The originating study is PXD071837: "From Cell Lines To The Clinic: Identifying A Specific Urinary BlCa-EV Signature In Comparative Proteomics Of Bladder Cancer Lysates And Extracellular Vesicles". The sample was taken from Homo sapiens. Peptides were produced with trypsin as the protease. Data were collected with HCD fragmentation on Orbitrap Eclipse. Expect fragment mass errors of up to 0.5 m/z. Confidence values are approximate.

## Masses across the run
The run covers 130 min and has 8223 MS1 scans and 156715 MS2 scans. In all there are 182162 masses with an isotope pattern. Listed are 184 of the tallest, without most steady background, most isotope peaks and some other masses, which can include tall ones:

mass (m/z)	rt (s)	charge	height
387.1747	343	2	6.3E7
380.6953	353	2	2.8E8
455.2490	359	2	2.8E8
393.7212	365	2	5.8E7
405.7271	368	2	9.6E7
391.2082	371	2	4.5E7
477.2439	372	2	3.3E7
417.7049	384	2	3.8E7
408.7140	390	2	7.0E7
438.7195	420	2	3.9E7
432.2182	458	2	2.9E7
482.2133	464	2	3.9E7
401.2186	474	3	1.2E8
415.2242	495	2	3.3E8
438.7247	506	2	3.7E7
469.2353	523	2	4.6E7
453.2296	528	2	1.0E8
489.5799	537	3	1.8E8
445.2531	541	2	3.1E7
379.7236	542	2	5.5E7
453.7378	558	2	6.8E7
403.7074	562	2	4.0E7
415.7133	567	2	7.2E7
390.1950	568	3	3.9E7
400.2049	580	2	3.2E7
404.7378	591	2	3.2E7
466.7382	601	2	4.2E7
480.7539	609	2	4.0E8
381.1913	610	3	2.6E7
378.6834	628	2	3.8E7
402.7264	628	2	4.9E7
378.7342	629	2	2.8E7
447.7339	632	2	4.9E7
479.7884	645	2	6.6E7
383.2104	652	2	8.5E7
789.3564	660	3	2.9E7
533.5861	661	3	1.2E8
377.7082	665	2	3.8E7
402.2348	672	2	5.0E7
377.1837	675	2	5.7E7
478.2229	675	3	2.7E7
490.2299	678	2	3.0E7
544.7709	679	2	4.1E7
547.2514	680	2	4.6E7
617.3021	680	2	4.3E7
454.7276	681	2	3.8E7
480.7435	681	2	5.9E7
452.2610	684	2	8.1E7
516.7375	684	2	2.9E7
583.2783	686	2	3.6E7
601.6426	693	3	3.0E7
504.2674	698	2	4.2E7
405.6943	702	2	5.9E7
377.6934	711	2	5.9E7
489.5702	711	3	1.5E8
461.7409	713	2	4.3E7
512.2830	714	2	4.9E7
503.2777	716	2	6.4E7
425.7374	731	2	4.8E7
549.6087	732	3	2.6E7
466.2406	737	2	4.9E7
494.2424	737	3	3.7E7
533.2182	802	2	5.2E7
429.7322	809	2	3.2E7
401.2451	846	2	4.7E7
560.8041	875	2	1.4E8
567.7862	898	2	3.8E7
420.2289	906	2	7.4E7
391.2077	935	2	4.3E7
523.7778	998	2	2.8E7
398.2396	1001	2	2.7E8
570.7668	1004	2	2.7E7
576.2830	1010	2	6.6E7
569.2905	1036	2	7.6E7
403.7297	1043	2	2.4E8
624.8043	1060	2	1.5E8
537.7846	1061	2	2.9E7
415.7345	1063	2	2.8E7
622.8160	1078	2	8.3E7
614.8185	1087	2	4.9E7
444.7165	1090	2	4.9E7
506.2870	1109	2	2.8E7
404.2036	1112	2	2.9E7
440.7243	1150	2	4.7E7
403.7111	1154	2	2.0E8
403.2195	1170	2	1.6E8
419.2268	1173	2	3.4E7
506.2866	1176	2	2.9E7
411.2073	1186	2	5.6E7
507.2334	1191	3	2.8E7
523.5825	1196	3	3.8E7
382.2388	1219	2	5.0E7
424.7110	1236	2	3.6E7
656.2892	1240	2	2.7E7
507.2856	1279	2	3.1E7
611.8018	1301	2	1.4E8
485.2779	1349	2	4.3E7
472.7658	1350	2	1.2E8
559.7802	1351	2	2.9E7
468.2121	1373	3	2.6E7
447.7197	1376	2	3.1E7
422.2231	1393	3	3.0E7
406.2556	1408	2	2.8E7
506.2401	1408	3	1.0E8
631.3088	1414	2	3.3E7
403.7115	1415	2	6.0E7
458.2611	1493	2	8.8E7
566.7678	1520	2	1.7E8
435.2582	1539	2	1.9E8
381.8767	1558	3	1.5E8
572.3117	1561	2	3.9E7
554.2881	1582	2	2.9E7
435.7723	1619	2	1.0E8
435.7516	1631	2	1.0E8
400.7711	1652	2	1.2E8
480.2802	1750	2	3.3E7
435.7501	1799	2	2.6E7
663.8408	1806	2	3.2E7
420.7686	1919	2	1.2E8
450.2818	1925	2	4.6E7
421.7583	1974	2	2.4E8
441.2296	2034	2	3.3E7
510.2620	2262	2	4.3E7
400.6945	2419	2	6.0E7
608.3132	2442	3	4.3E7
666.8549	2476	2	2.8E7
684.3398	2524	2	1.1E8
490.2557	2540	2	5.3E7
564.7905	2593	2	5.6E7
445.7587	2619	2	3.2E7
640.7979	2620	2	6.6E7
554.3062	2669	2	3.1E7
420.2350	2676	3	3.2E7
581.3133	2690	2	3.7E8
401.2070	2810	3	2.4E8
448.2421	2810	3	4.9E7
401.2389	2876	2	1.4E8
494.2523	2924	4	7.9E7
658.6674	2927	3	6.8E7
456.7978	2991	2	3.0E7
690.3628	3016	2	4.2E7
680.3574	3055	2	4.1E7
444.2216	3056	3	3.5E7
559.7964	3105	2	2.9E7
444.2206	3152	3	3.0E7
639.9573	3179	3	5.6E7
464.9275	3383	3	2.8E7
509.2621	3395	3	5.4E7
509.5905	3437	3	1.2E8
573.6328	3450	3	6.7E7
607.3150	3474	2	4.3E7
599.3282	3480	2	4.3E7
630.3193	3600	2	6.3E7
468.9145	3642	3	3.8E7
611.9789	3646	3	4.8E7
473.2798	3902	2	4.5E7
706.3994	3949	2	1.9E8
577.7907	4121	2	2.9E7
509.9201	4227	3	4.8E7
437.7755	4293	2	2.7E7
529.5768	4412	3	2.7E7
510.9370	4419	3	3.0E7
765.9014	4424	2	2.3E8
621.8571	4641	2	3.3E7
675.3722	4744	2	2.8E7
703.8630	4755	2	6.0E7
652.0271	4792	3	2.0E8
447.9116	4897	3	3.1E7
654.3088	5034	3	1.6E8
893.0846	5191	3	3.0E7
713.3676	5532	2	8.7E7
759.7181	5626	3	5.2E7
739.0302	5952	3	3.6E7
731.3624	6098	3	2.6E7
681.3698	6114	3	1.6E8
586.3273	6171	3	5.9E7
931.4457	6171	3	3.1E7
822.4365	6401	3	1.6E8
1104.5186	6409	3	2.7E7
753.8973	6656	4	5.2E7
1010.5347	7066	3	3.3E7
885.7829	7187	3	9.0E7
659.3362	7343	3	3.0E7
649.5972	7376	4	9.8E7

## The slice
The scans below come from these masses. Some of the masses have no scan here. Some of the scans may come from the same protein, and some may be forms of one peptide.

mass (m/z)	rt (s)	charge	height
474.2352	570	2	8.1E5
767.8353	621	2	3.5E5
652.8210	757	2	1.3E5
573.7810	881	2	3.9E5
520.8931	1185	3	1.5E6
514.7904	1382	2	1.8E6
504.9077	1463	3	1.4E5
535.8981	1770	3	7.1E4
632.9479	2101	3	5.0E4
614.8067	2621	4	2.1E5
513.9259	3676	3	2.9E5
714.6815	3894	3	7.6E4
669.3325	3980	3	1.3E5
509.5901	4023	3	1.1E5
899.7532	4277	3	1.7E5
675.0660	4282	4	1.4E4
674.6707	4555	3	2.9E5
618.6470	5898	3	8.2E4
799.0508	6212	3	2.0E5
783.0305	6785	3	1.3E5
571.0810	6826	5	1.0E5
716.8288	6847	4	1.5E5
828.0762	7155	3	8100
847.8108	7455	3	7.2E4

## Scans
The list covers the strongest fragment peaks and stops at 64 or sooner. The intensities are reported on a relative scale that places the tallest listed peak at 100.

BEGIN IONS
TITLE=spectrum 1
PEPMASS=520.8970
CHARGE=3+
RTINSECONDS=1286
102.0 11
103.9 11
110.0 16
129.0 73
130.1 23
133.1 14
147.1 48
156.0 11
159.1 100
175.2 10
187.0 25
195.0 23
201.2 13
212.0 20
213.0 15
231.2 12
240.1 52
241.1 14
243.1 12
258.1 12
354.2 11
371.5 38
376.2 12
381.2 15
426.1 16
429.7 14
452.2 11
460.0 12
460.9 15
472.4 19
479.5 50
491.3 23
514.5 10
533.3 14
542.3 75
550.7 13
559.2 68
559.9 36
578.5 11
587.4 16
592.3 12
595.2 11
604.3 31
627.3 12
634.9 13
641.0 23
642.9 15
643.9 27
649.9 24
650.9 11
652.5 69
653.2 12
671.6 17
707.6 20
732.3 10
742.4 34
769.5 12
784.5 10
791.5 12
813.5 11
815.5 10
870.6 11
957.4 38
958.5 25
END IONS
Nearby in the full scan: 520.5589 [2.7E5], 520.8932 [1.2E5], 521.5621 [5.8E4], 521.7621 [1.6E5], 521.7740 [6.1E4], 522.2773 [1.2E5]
Sequences that fit:
1) EQWC[+57.0215]SEHLDTQK | very high
Explained peaks:
102.0  a1
110.0  immonium H
129.0  y1-H2O
147.1  y1
159.1  immonium W
240.1  b2-H2O
258.1  b2
371.5  y6²⁺
376.2  y3
479.5  y8²⁺ or b7²⁺
491.3  y4
559.2  y9²⁺
604.3  y5
634.9  b10-H2O²⁺
652.5  y10²⁺
957.4  b7 or y8

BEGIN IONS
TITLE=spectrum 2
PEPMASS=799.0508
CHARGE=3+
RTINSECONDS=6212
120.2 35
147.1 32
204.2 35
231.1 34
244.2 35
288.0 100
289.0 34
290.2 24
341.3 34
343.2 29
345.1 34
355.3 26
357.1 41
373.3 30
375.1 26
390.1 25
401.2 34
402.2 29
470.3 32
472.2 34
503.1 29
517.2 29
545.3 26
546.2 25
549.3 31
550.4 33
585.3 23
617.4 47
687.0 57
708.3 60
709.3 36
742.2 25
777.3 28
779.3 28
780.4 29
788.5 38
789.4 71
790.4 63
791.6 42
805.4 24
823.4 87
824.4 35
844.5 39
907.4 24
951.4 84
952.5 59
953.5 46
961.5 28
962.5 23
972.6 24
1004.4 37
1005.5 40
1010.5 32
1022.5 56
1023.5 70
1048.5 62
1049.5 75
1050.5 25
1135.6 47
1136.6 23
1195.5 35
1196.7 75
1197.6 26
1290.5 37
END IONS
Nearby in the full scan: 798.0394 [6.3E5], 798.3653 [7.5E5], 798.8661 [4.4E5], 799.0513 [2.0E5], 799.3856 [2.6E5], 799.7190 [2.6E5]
Sequences that fit:
1) VEQLFQVMN[+0.9840]GILAQDSAC[+57.0215]SQR | high
Explained peaks:
120.2  immonium F
357.1  b3
373.3  y3-NH3 or b6²⁺
390.1  y3
470.3  b4
550.4  y4
617.4  b5
708.3  y6
709.3  y6 13C
805.4  y7-H2O
823.4  y7
824.4  y7 13C
844.5  b7 or b15²⁺
951.4  y8
952.5  y8 13C
1022.5  y9
1135.6  y10
1136.6  y10 13C

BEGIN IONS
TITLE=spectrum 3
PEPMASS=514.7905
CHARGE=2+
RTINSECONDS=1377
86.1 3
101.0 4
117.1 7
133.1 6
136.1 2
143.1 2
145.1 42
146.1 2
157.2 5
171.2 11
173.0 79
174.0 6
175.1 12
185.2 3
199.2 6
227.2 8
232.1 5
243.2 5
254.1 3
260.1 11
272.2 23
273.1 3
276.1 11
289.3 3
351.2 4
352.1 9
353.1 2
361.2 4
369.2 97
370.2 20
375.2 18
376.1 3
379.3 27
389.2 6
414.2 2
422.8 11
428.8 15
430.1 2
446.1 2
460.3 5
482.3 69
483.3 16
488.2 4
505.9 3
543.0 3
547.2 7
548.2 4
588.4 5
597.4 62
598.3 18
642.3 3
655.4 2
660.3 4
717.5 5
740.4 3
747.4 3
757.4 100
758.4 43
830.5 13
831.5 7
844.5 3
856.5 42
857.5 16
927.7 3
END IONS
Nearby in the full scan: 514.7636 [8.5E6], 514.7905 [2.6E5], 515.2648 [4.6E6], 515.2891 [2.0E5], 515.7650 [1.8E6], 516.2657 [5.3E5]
Sequences that fit:
1) AISPIDSLGR | very low
2) AISIPDSLGR | very low
3) ALSIPDSLGR | very low
Explained peaks (top candidate):
86.1  immonium L/I
175.1  y1
185.2  b2
232.1  y2
254.1  b3-H2O
272.2  b3
351.2  b4-H2O
369.2  b4
370.2  b4 13C
379.3  y7²⁺
422.8  y8²⁺
482.3  b5
483.3  b5 13C
505.9  precursor-H2O²⁺
597.4  b6
598.3  b6 13C
642.3  y6-H2O
660.3  y6
740.4  y7-NH3
757.4  y7
758.4  y7 13C
844.5  y8

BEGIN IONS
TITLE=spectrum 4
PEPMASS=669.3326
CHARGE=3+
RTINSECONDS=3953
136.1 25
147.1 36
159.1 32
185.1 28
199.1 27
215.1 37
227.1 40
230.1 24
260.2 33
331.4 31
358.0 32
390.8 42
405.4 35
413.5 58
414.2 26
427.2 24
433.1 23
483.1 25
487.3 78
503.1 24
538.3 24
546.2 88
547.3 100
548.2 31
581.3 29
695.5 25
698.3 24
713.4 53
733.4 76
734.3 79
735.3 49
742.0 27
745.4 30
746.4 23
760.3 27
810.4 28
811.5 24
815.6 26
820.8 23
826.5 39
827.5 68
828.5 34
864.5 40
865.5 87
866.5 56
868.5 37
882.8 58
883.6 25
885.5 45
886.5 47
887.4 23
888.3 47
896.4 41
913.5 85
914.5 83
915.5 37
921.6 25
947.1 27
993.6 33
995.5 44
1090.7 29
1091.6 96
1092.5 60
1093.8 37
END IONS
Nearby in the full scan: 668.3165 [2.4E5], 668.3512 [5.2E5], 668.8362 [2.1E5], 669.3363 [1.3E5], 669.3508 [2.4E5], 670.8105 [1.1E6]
Sequences that fit:
1) LEDENNRYQVELENLK | very high
Explained peaks:
136.1  immonium Y
147.1  y1
215.1  a2
260.2  y2
358.0  b3
503.1  y4
698.3  b6-NH3
745.4  y6
760.3  y12²⁺
882.8  y14²⁺
921.6  b15-H2O²⁺
947.1  y15²⁺

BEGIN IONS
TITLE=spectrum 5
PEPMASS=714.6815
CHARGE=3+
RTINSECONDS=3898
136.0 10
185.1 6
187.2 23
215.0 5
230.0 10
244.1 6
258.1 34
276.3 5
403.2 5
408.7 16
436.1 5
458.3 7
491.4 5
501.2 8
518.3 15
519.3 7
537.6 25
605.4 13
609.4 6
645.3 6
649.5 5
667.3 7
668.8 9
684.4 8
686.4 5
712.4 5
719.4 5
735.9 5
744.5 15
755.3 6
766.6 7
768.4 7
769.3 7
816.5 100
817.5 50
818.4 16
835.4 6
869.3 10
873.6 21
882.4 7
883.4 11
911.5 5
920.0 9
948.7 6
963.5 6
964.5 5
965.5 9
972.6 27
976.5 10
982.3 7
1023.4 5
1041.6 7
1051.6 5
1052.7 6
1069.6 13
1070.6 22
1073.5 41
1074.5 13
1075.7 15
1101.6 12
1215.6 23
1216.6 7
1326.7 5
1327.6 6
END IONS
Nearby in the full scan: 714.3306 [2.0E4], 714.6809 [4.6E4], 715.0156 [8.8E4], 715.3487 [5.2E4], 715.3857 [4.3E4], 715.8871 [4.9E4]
Sequences that fit:
1) LPPQSSGVDTSPC[+57.0215]PNSPVFR | very high
Explained peaks:
403.2  y3-H2O
408.7  y7²⁺
436.1  b4
501.2  y4-NH3
518.3  y4
519.3  y4 13C
537.6  y9²⁺
605.4  y5
667.3  b7
712.4  b14²⁺
719.4  y6
766.6  b8
816.5  y7
817.5  y7 13C
965.5  b10-NH3
976.5  y8
1051.6  b11-H2O
1069.6  b11
1073.5  y9
1074.5  y9 13C
1326.7  b13

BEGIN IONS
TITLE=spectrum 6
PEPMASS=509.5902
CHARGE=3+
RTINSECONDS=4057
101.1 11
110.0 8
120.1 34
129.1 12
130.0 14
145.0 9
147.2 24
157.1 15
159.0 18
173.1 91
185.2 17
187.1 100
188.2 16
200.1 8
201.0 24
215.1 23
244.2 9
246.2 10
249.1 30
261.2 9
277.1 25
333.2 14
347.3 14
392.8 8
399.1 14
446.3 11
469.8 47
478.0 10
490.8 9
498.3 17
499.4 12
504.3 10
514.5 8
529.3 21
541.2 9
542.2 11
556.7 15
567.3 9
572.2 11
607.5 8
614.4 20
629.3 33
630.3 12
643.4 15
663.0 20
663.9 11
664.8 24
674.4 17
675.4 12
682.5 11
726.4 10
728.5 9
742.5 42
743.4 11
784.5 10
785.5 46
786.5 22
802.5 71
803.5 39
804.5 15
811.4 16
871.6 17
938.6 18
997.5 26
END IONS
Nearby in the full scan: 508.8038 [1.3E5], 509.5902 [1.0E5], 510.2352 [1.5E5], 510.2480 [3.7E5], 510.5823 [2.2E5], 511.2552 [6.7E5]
Sequences that fit:
1) LAQAN[+0.9840]GWGVMVSHR | very high
Explained peaks:
110.0  immonium H
159.0  immonium W
185.2  b2
399.1  y3
498.3  y4
572.2  y10²⁺
629.3  y5
630.3  y5 13C
728.5  y6
742.5  b7
743.4  b7 13C
785.5  y7
786.5  y7 13C

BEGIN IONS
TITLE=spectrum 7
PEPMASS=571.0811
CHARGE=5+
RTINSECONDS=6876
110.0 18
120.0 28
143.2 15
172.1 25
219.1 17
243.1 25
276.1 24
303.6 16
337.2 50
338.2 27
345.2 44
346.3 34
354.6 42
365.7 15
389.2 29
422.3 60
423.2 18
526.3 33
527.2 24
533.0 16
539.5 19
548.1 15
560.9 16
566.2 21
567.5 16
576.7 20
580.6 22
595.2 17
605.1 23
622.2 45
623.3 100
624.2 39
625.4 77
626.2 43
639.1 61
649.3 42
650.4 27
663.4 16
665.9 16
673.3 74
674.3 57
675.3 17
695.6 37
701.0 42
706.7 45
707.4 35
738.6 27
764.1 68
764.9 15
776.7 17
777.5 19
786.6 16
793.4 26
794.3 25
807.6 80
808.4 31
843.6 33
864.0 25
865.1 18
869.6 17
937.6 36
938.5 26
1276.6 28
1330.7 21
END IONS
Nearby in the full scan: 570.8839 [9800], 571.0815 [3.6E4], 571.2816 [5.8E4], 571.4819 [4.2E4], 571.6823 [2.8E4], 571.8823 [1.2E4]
Sequences that fit:
1) GAHN[+0.9840]GQGLGNAFLSHISAC[+57.0215]DGIFHLTR | moderate
2) GAHNGQ[+0.9840]GLGNAFLSHISAC[+57.0215]DGIFHLTR | very low
The peaks do not settle the modification site.
Explained peaks (top candidate):
110.0  immonium H
120.0  immonium F
276.1  y2
337.2  y5²⁺
389.2  y3
422.3  y7²⁺
526.3  y4
566.2  b6
567.5  precursor-H2O⁵⁺
595.2  a7 or y10²⁺
623.3  b7
624.2  b7 13C
625.4  y16³⁺
649.3  y17³⁺
663.4  b14²⁺
673.3  y5
764.1  y13²⁺
793.4  b9
807.6  y14²⁺
843.6  y7
864.0  y15²⁺
937.6  y16²⁺
1276.6  y11

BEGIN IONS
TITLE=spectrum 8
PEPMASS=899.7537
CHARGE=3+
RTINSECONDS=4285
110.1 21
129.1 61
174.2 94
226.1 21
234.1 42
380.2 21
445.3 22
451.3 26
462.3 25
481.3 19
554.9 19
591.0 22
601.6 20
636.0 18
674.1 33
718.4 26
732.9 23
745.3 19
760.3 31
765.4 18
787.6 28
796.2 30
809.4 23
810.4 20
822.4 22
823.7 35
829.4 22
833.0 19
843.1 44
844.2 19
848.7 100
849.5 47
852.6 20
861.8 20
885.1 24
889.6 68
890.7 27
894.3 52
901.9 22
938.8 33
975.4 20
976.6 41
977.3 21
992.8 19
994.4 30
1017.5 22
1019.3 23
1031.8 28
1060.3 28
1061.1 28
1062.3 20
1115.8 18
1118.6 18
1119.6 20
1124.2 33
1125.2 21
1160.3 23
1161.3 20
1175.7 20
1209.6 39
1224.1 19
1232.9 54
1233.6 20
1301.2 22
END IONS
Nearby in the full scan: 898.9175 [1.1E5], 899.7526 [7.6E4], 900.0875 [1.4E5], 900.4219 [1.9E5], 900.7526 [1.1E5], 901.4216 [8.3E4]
Sequences that fit:
1) PGPQAQGLVMEAATHSQGDGSTDLDSK | very high
Explained peaks:
110.1  immonium H
129.1  y1-H2O
234.1  y2
380.2  b4
445.3  y4-NH3
451.3  b5
462.3  y4
674.1  y13²⁺
745.3  b15²⁺
760.3  y15²⁺
765.4  y7
822.4  y8
848.7  y25³⁺ or b9
852.6  b17²⁺
938.8  b19²⁺
975.4  y19²⁺
994.4  y10
1031.8  y20²⁺
1060.3  y21²⁺
1061.1  b22²⁺
1118.6  b23²⁺
1124.2  y22²⁺
1209.6  y12
1232.9  b25²⁺

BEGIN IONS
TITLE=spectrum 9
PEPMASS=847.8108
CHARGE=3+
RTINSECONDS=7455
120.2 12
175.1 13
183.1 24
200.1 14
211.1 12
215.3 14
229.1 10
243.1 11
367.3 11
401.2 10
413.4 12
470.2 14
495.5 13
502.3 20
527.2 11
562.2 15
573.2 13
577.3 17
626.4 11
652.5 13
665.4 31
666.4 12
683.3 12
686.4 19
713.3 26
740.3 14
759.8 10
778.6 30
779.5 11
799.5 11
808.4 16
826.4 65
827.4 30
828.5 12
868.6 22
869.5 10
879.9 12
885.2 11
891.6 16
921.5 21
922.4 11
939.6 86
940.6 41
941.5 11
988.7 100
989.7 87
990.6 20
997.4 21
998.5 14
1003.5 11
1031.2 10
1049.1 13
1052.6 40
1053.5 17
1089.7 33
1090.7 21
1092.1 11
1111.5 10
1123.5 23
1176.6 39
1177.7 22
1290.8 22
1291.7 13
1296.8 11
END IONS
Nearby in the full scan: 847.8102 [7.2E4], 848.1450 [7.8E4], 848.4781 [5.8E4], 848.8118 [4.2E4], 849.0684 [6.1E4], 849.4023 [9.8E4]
Sequences that fit:
1) PGVIC[+57.0215]DALLIAQNSTPILYTILR | very high
Explained peaks:
175.1  y1
367.3  b4
401.2  y3
502.3  y4
527.2  b5
562.2  b11²⁺
626.4  b12²⁺
665.4  y5
666.4  y5 13C
683.3  b13²⁺
713.3  b7
778.6  y6
779.5  y6 13C
808.4  b8-H2O
826.4  b8
827.4  b8 13C
891.6  y7
921.5  b9-H2O
922.4  b9-H2O 13C
988.7  y8
1052.6  b10
1053.5  b10 13C
1089.7  y9
1090.7  y9 13C
1123.5  b11
1176.6  y10
1177.7  y10 13C
1290.8  y11
1291.7  y11 13C

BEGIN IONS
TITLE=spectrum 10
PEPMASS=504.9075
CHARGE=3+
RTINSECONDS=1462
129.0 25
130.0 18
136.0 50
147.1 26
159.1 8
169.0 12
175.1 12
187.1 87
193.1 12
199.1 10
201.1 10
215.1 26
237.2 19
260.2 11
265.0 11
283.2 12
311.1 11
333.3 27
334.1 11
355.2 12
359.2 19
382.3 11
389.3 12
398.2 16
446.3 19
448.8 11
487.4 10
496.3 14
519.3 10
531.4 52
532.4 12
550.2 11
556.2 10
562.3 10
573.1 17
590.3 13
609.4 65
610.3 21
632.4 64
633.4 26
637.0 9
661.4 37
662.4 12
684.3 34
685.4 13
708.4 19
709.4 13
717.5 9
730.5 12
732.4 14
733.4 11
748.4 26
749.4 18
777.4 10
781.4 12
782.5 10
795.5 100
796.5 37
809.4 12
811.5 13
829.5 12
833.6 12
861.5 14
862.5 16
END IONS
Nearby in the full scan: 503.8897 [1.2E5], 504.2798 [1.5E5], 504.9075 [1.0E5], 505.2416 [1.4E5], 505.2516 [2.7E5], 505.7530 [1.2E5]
Sequences that fit:
1) EHSSDQPAAASVWK | very high
Explained peaks:
147.1  y1
159.1  immonium W
333.3  y2
519.3  y4
556.2  b5
590.3  y5
661.4  y6
662.4  y6 13C
684.3  b6
685.4  b6 13C
732.4  y7
781.4  b7
829.5  y8

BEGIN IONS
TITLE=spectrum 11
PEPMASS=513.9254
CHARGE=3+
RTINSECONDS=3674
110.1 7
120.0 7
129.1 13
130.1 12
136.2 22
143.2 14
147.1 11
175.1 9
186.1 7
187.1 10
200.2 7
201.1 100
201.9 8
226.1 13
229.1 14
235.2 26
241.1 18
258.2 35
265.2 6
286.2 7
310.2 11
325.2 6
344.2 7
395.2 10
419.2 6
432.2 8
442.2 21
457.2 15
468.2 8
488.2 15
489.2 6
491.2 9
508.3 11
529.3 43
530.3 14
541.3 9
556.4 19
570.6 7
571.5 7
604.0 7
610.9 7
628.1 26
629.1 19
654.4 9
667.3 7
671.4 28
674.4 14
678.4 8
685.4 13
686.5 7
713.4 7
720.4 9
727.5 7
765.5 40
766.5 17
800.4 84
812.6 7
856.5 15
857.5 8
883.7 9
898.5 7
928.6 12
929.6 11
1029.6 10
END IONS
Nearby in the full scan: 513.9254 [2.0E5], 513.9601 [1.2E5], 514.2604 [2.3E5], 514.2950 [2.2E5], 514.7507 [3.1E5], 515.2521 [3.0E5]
Sequences that fit:
1) QRDEQAQLGQNPR | low
2) WVPQMGDHTEVLK | very low
More than one sequence is compatible with the scan.
Explained peaks (top candidate):
143.2  b2²⁺
175.1  y1
201.1  b3²⁺
265.2  b4²⁺
286.2  y5²⁺
442.2  y8²⁺
508.3  precursor-H2O³⁺
529.3  b4
530.3  b4 13C
667.3  y6-NH3
674.4  b12-H2O²⁺
812.6  y7
856.5  b7
857.5  b7 13C
883.7  y8

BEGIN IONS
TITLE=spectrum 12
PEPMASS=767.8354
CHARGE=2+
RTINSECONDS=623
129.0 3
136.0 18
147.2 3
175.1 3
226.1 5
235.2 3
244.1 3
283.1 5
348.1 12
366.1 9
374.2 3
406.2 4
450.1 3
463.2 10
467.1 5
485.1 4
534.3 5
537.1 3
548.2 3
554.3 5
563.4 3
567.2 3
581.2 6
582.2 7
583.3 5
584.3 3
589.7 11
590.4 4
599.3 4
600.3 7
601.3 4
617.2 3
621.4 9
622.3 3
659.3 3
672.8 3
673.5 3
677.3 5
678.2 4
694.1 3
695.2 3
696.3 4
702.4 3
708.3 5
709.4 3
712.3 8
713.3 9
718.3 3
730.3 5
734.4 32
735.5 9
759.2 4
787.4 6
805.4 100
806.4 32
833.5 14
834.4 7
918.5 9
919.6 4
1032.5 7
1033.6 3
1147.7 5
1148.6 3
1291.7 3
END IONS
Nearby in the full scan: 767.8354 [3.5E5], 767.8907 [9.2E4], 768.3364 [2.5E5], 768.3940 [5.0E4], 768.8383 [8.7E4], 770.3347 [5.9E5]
Sequences that fit:
1) ENGSDNLPSSAGSGDK | very high
Explained peaks:
147.2  y1
226.1  b2-H2O
244.1  b2
283.1  b3-H2O
406.2  y4
463.2  y5
485.1  b5-H2O
534.3  y6
599.3  b6-H2O
600.3  b6-NH3
617.2  b6
621.4  y7
622.3  y7 13C
702.4  a7
708.3  y8
709.4  y8 13C
712.3  b7-H2O
713.3  b7-NH3
730.3  b7
787.4  y9-H2O
805.4  y9
806.4  y9 13C
918.5  y10
919.6  y10 13C
1032.5  y11
1033.6  y11 13C
1147.7  y12
1148.6  y12 13C
1291.7  y14

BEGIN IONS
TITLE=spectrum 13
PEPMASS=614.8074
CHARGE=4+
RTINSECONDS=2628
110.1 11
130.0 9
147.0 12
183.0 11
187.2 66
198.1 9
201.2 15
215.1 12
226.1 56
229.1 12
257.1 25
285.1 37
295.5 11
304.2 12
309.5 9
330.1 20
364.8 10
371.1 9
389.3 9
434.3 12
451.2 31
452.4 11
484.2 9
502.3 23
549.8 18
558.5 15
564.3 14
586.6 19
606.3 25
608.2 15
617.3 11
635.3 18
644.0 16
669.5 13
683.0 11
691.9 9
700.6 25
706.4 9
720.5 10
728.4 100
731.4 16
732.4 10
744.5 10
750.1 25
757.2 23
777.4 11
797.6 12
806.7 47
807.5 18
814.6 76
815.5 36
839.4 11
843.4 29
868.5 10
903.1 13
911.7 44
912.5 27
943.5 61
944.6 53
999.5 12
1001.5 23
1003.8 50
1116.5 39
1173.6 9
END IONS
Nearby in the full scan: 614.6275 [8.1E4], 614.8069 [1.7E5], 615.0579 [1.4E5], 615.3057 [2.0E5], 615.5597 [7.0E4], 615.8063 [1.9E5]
Sequences that fit:
1) PQPQPSPLLSTHHTQEEDISSK | very high
Explained peaks:
110.1  immonium H
130.0  y1-NH3
147.0  y1
198.1  a2
226.1  b2
304.2  y3-NH3
434.3  y4
451.2  b4
452.4  b4 13C
608.2  y16³⁺
617.3  b6-H2O
635.3  b6
706.4  y12²⁺
744.5  y20³⁺
750.1  y13²⁺
806.7  y14²⁺
911.7  y16²⁺
1003.8  y18²⁺
1116.5  y20²⁺
1173.6  y10

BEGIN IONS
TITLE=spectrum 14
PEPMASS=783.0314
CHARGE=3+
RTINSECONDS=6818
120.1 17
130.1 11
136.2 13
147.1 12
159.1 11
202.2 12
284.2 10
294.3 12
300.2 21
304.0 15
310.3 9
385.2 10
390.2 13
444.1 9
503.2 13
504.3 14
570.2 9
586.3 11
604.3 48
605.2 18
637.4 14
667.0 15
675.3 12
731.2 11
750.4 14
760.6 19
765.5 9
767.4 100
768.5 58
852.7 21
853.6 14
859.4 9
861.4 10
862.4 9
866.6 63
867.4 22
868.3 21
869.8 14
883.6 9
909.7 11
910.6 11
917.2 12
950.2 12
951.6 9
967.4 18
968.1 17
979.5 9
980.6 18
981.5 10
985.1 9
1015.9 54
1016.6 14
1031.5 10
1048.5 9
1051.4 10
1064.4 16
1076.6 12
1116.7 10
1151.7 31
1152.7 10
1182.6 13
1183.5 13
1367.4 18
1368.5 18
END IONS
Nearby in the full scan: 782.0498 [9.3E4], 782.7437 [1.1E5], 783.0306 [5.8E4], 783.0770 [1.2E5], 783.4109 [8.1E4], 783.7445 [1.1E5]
Sequences that fit:
1) NSDPNDPN[+0.9840]REMVVQLLDDFK | low
2) NSDPN[+0.9840]DPNREMVVQLLDDFK | very low
3) NSDPNDPNREMVVQ[+0.9840]LLDDFK | very low
The peaks do not settle the modification site.
Explained peaks (top candidate):
120.1  immonium F
130.1  y1-NH3
147.1  y1
202.2  b2
294.3  y2
604.3  y10²⁺
637.4  y5
750.4  y6
861.4  y7-NH3
910.6  y15²⁺
967.4  y16²⁺
1015.9  y17²⁺
1076.6  y9

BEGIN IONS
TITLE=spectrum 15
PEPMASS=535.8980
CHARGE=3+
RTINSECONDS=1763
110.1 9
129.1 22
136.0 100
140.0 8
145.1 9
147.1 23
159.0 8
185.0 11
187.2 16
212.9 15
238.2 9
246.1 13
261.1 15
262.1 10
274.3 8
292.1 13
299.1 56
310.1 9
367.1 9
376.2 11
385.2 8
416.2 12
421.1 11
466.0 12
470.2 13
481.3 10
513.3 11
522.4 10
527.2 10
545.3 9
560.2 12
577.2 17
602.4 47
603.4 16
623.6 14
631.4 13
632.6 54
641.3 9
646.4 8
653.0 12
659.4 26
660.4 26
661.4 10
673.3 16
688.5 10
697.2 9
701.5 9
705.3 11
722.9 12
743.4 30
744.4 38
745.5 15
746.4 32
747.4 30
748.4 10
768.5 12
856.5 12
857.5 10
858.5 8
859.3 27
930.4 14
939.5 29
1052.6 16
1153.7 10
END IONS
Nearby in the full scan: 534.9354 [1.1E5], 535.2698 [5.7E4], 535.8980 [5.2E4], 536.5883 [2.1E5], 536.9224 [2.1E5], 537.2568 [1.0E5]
Sequences that fit:
1) ETATC[+57.0215]LAWC[+57.0215]HDNK | very high
Explained peaks:
110.1  immonium H
129.1  y1-H2O
147.1  y1
159.0  immonium W
261.1  y2
376.2  y3
385.2  b4-H2O
466.0  y7²⁺
513.3  y4
522.4  y8²⁺
602.4  y9²⁺
653.0  y10²⁺
673.3  y5
688.5  y11²⁺
859.3  y6
930.4  y7

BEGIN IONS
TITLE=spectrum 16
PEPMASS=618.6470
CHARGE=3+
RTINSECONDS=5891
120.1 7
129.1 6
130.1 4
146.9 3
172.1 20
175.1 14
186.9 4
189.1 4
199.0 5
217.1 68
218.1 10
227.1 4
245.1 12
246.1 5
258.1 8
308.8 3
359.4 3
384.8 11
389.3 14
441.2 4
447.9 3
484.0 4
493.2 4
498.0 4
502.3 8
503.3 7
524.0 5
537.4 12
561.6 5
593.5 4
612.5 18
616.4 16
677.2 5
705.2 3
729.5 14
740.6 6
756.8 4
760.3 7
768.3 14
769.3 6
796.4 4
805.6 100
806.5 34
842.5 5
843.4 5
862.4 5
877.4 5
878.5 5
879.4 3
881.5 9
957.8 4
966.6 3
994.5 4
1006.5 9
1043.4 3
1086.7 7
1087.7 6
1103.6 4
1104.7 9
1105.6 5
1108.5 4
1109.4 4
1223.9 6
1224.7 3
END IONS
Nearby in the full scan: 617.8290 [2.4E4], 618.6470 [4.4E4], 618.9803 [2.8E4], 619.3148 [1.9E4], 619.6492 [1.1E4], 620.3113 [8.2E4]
Sequences that fit:
1) MIPC[+57.0215]EHEDLLNITLR | very high
Explained peaks:
175.1  y1
217.1  a2
227.1  b2-H2O
245.1  b2
308.8  y5²⁺
384.8  b6²⁺
389.3  y3
537.4  y13³⁺
612.5  y10²⁺
616.4  y5
729.5  y6
756.8  y12²⁺
768.3  b6
769.3  b6 13C
805.6  y13²⁺
842.5  y7
1086.7  y9
1087.7  y9 13C
1223.9  y10
1224.7  y10 13C

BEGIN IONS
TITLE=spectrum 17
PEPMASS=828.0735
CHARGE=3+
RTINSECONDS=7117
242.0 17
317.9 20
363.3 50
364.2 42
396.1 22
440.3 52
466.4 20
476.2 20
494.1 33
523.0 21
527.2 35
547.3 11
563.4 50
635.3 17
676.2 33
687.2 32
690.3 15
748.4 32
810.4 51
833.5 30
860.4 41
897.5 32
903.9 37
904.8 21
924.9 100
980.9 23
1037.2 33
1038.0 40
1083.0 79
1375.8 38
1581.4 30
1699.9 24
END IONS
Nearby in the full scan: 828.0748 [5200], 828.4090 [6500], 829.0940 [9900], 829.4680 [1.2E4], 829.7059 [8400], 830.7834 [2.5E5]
Sequences that fit:
1) [-17.0265]-QC[+57.0215]HLLLDVFNSTEHELTVSTR | high
Explained peaks:
317.9  b5²⁺
363.3  y3
563.4  y5
635.3  b5
676.2  y6
687.2  y12²⁺
748.4  b6
810.4  y14²⁺
903.9  b15²⁺
924.9  y16²⁺
980.9  y17²⁺
1038.0  y18²⁺

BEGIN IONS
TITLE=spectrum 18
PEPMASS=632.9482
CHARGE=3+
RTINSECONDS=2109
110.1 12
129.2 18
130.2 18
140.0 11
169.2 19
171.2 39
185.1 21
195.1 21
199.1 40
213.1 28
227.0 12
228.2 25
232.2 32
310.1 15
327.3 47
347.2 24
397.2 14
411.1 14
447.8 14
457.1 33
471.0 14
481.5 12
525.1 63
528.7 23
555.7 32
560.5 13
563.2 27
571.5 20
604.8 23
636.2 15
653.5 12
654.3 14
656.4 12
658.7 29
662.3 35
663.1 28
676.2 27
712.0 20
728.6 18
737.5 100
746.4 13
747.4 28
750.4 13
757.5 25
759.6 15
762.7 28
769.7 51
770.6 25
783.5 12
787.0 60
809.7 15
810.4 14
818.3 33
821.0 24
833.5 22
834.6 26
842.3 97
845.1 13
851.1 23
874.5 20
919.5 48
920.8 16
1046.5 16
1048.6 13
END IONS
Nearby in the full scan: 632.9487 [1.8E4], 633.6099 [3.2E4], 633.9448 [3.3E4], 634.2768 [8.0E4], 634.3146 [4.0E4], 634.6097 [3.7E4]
Sequences that fit:
1) ETEDVDC[+57.0215]PGHGEPDVLK | very high
Explained peaks:
110.1  immonium H
129.2  y1-H2O
213.1  b2-H2O
447.8  y8²⁺
525.1  y10²⁺
571.5  y5
604.8  y11²⁺
662.3  y12²⁺
712.0  y13²⁺
757.5  y7
769.7  y14²⁺ or b14²⁺
810.4  b15-H2O²⁺
1048.6  y10

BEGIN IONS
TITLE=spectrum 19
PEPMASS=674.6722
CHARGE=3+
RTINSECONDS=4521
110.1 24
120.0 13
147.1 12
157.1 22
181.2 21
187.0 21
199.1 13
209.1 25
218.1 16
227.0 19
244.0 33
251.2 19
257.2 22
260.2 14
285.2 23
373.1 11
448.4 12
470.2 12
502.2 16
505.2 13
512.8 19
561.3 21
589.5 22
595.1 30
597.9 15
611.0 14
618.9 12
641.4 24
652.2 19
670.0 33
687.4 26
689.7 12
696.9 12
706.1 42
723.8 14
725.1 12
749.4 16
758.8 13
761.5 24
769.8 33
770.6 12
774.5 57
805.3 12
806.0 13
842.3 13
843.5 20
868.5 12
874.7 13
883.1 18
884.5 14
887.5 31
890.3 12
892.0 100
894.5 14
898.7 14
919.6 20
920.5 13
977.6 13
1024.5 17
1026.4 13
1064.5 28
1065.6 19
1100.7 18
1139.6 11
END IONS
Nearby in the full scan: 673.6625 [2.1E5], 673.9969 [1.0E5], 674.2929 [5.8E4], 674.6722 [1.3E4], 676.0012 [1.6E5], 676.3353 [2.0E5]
Sequences that fit:
1) VGSESPLATPASPSAAPEPEK | very low
Explained peaks:
187.0  y3²⁺ or b4²⁺
244.0  b3
373.1  y3 or b4
470.2  b10²⁺
502.2  y4
597.9  b13²⁺
641.4  y13²⁺ or b14²⁺
652.2  b7-H2O or y6-H2O
670.0  y6 or b7
842.3  b9

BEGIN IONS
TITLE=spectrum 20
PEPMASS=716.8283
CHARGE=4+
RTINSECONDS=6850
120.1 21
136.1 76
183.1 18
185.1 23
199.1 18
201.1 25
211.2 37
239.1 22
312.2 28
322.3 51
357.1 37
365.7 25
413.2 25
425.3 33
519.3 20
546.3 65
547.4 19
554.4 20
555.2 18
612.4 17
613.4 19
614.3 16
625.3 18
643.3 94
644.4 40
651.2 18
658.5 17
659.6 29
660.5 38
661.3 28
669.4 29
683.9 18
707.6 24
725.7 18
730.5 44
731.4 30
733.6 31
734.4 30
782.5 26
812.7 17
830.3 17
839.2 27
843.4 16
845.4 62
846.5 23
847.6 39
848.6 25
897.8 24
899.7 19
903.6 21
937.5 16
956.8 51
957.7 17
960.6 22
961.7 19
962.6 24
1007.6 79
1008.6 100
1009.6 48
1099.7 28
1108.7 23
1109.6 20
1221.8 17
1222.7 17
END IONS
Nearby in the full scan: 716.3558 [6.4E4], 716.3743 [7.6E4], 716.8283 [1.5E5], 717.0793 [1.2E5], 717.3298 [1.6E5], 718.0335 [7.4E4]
Sequences that fit:
1) RNHFAYYNYHTYEDGSDSRDKPK as its M+1 isotope | high
Explained peaks:
120.1  immonium F
136.1  immonium Y
322.3  y5²⁺
365.7  y6²⁺
625.3  y5-H2O
643.3  y5
644.4  y5 13C
683.9  b10²⁺
730.5  y6
845.4  y7
846.5  y7 13C
899.7  y15²⁺
956.8  y16²⁺

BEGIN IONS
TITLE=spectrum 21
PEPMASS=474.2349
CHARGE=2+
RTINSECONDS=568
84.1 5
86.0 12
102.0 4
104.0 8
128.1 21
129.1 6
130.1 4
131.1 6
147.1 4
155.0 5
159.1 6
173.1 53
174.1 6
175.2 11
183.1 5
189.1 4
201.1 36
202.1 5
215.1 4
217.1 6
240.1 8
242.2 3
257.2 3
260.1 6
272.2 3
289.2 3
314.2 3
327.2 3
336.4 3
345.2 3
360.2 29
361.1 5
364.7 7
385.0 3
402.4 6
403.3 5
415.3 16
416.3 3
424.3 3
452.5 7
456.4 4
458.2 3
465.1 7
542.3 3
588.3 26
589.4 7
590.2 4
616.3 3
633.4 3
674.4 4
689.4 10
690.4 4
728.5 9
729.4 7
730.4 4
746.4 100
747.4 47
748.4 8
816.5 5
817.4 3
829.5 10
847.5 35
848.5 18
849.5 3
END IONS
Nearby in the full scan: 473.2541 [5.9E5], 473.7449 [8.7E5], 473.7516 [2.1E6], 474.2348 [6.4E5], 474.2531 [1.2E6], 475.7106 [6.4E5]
Sequences that fit:
1) ISAMDASPR | high
Explained peaks:
104.0  immonium M
173.1  a2
175.2  y1
183.1  b2-H2O
201.1  b2
747.4  y7
748.4  y7 13C
816.5  y8-H2O

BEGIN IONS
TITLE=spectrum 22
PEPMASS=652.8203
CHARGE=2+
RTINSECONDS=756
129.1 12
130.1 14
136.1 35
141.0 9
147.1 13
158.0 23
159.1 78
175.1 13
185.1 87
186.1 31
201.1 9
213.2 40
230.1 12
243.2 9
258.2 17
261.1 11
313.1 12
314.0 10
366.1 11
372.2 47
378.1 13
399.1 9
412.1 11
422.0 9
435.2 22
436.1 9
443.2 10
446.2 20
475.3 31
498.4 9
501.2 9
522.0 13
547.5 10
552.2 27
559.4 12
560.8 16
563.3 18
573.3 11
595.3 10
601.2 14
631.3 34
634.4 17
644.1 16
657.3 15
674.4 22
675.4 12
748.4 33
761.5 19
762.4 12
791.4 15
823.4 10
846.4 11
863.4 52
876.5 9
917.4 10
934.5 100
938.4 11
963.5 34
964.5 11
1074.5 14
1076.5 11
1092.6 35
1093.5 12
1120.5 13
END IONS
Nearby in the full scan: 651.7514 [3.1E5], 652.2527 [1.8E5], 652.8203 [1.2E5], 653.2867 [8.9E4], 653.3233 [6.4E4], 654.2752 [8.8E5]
Sequences that fit:
1) LVESDSDINANK | very high
Explained peaks:
129.1  y1-H2O
130.1  y1-NH3
147.1  y1
185.1  a2
213.2  b2
243.2  y2-H2O
261.1  y2
446.2  y4
559.4  y5
631.3  b6
644.1  precursor-H2O²⁺
657.3  y6-NH3
674.4  y6
675.4  y6 13C
761.5  y7
762.4  y7 13C
876.5  y8
963.5  y9
964.5  y9 13C
1074.5  y10-H2O
1092.6  y10
1093.5  y10 13C

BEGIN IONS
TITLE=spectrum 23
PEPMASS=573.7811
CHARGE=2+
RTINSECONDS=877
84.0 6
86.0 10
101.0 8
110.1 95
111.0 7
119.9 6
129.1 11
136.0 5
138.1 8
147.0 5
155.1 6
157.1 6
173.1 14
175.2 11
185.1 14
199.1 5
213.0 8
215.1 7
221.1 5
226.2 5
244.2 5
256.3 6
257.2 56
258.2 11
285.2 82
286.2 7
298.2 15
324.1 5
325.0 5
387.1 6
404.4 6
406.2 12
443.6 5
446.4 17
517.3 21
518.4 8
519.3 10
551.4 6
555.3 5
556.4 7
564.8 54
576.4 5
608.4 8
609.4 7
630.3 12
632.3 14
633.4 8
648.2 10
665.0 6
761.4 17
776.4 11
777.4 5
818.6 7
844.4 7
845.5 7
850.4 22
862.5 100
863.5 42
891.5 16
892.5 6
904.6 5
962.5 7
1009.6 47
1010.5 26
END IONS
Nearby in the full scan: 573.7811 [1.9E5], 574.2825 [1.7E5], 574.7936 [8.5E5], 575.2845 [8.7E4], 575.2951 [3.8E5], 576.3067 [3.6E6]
Sequences that fit:
1) HFTEDIQTR | very high
Explained peaks:
86.0  immonium L/I
157.1  y1-H2O
175.2  y1
257.2  a2
285.2  b2
404.4  y3
517.3  y4
518.4  y4 13C
564.8  precursor-H2O²⁺
630.3  b5
632.3  y5
761.4  y6
844.4  y7-H2O
862.5  y7
863.5  y7 13C
1009.6  y8
1010.5  y8 13C

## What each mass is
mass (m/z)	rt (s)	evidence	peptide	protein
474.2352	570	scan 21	ISAMDASPR	PIKFYVE
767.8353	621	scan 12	ENGSDNLPSSAGSGDK	TPD52L2
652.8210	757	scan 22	LVESDSDINANK	NAV1
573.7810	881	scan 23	HFTEDIQTR	SRPK1 (or a close relative)
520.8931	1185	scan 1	EQWC[+57.0215]SEHLDTQK	KIF20A
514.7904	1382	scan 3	AISPIDSLGR (only a guess)	-
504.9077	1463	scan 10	EHSSDQPAAASVWK	MAEA
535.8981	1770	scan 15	ETATC[+57.0215]LAWC[+57.0215]HDNK	MAEA
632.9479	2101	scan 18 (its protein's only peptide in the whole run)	ETEDVDC[+57.0215]PGHGEPDVLK	TMEM40 (rests on one peptide)
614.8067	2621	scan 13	PQPQPSPLLSTHHTQEEDISSK	ERCC6L
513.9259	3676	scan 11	QRDEQAQLGQNPR (uncertain)	CAMTA1, if the peptide is right
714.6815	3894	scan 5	LPPQSSGVDTSPC[+57.0215]PNSPVFR	BCAR3
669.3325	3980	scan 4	LEDENNRYQVELENLK	TMF1
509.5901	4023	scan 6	LAQAN[+0.9840]GWGVMVSHR	ENO1
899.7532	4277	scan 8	PGPQAQGLVMEAATHSQGDGSTDLDSK	DNMBP
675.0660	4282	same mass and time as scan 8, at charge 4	PGPQAQGLVMEAATHSQGDGSTDLDSK	DNMBP
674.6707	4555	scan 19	VGSESPLATPASPSAAPEPEK (only a guess)	KIAA1671, if the peptide is right
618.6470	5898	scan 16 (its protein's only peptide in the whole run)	MIPC[+57.0215]EHEDLLNITLR	KIFAP3 (rests on one peptide)
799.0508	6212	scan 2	VEQLFQVMN[+0.9840]GILAQDSAC[+57.0215]SQR	PRKDC
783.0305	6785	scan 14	NSDPNDPN[+0.9840]REMVVQLLDDFK (site uncertain)	SRPK1
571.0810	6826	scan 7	GAHN[+0.9840]GQGLGNAFLSHISAC[+57.0215]DGIFHLTR (site uncertain)	OLA1
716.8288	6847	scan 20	RNHFAYYNYHTYEDGSDSRDKPK as its M+1 isotope	AFDN
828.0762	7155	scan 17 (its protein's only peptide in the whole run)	[-17.0265]-QC[+57.0215]HLLLDVFNSTEHELTVSTR	TRAPPC9 (rests on one peptide)
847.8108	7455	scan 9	PGVIC[+57.0215]DALLIAQNSTPILYTILR	SLFN11 (or a close relative)

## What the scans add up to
- Scans 10 and 15: 2 peptides of E3 ubiquitin-protein transferase MAEA (MAEA, Q7L5Y9). These scans cover residues 108-121 and 174-186 of its 396 residues.
- Scans 14 and 23: 2 peptides of SRSF protein kinase 1 (SRPK1, Q96SB4). These scans cover residues 133-152 and 507-515 of its 655 residues. 1 of the peptides could also come from a close relative.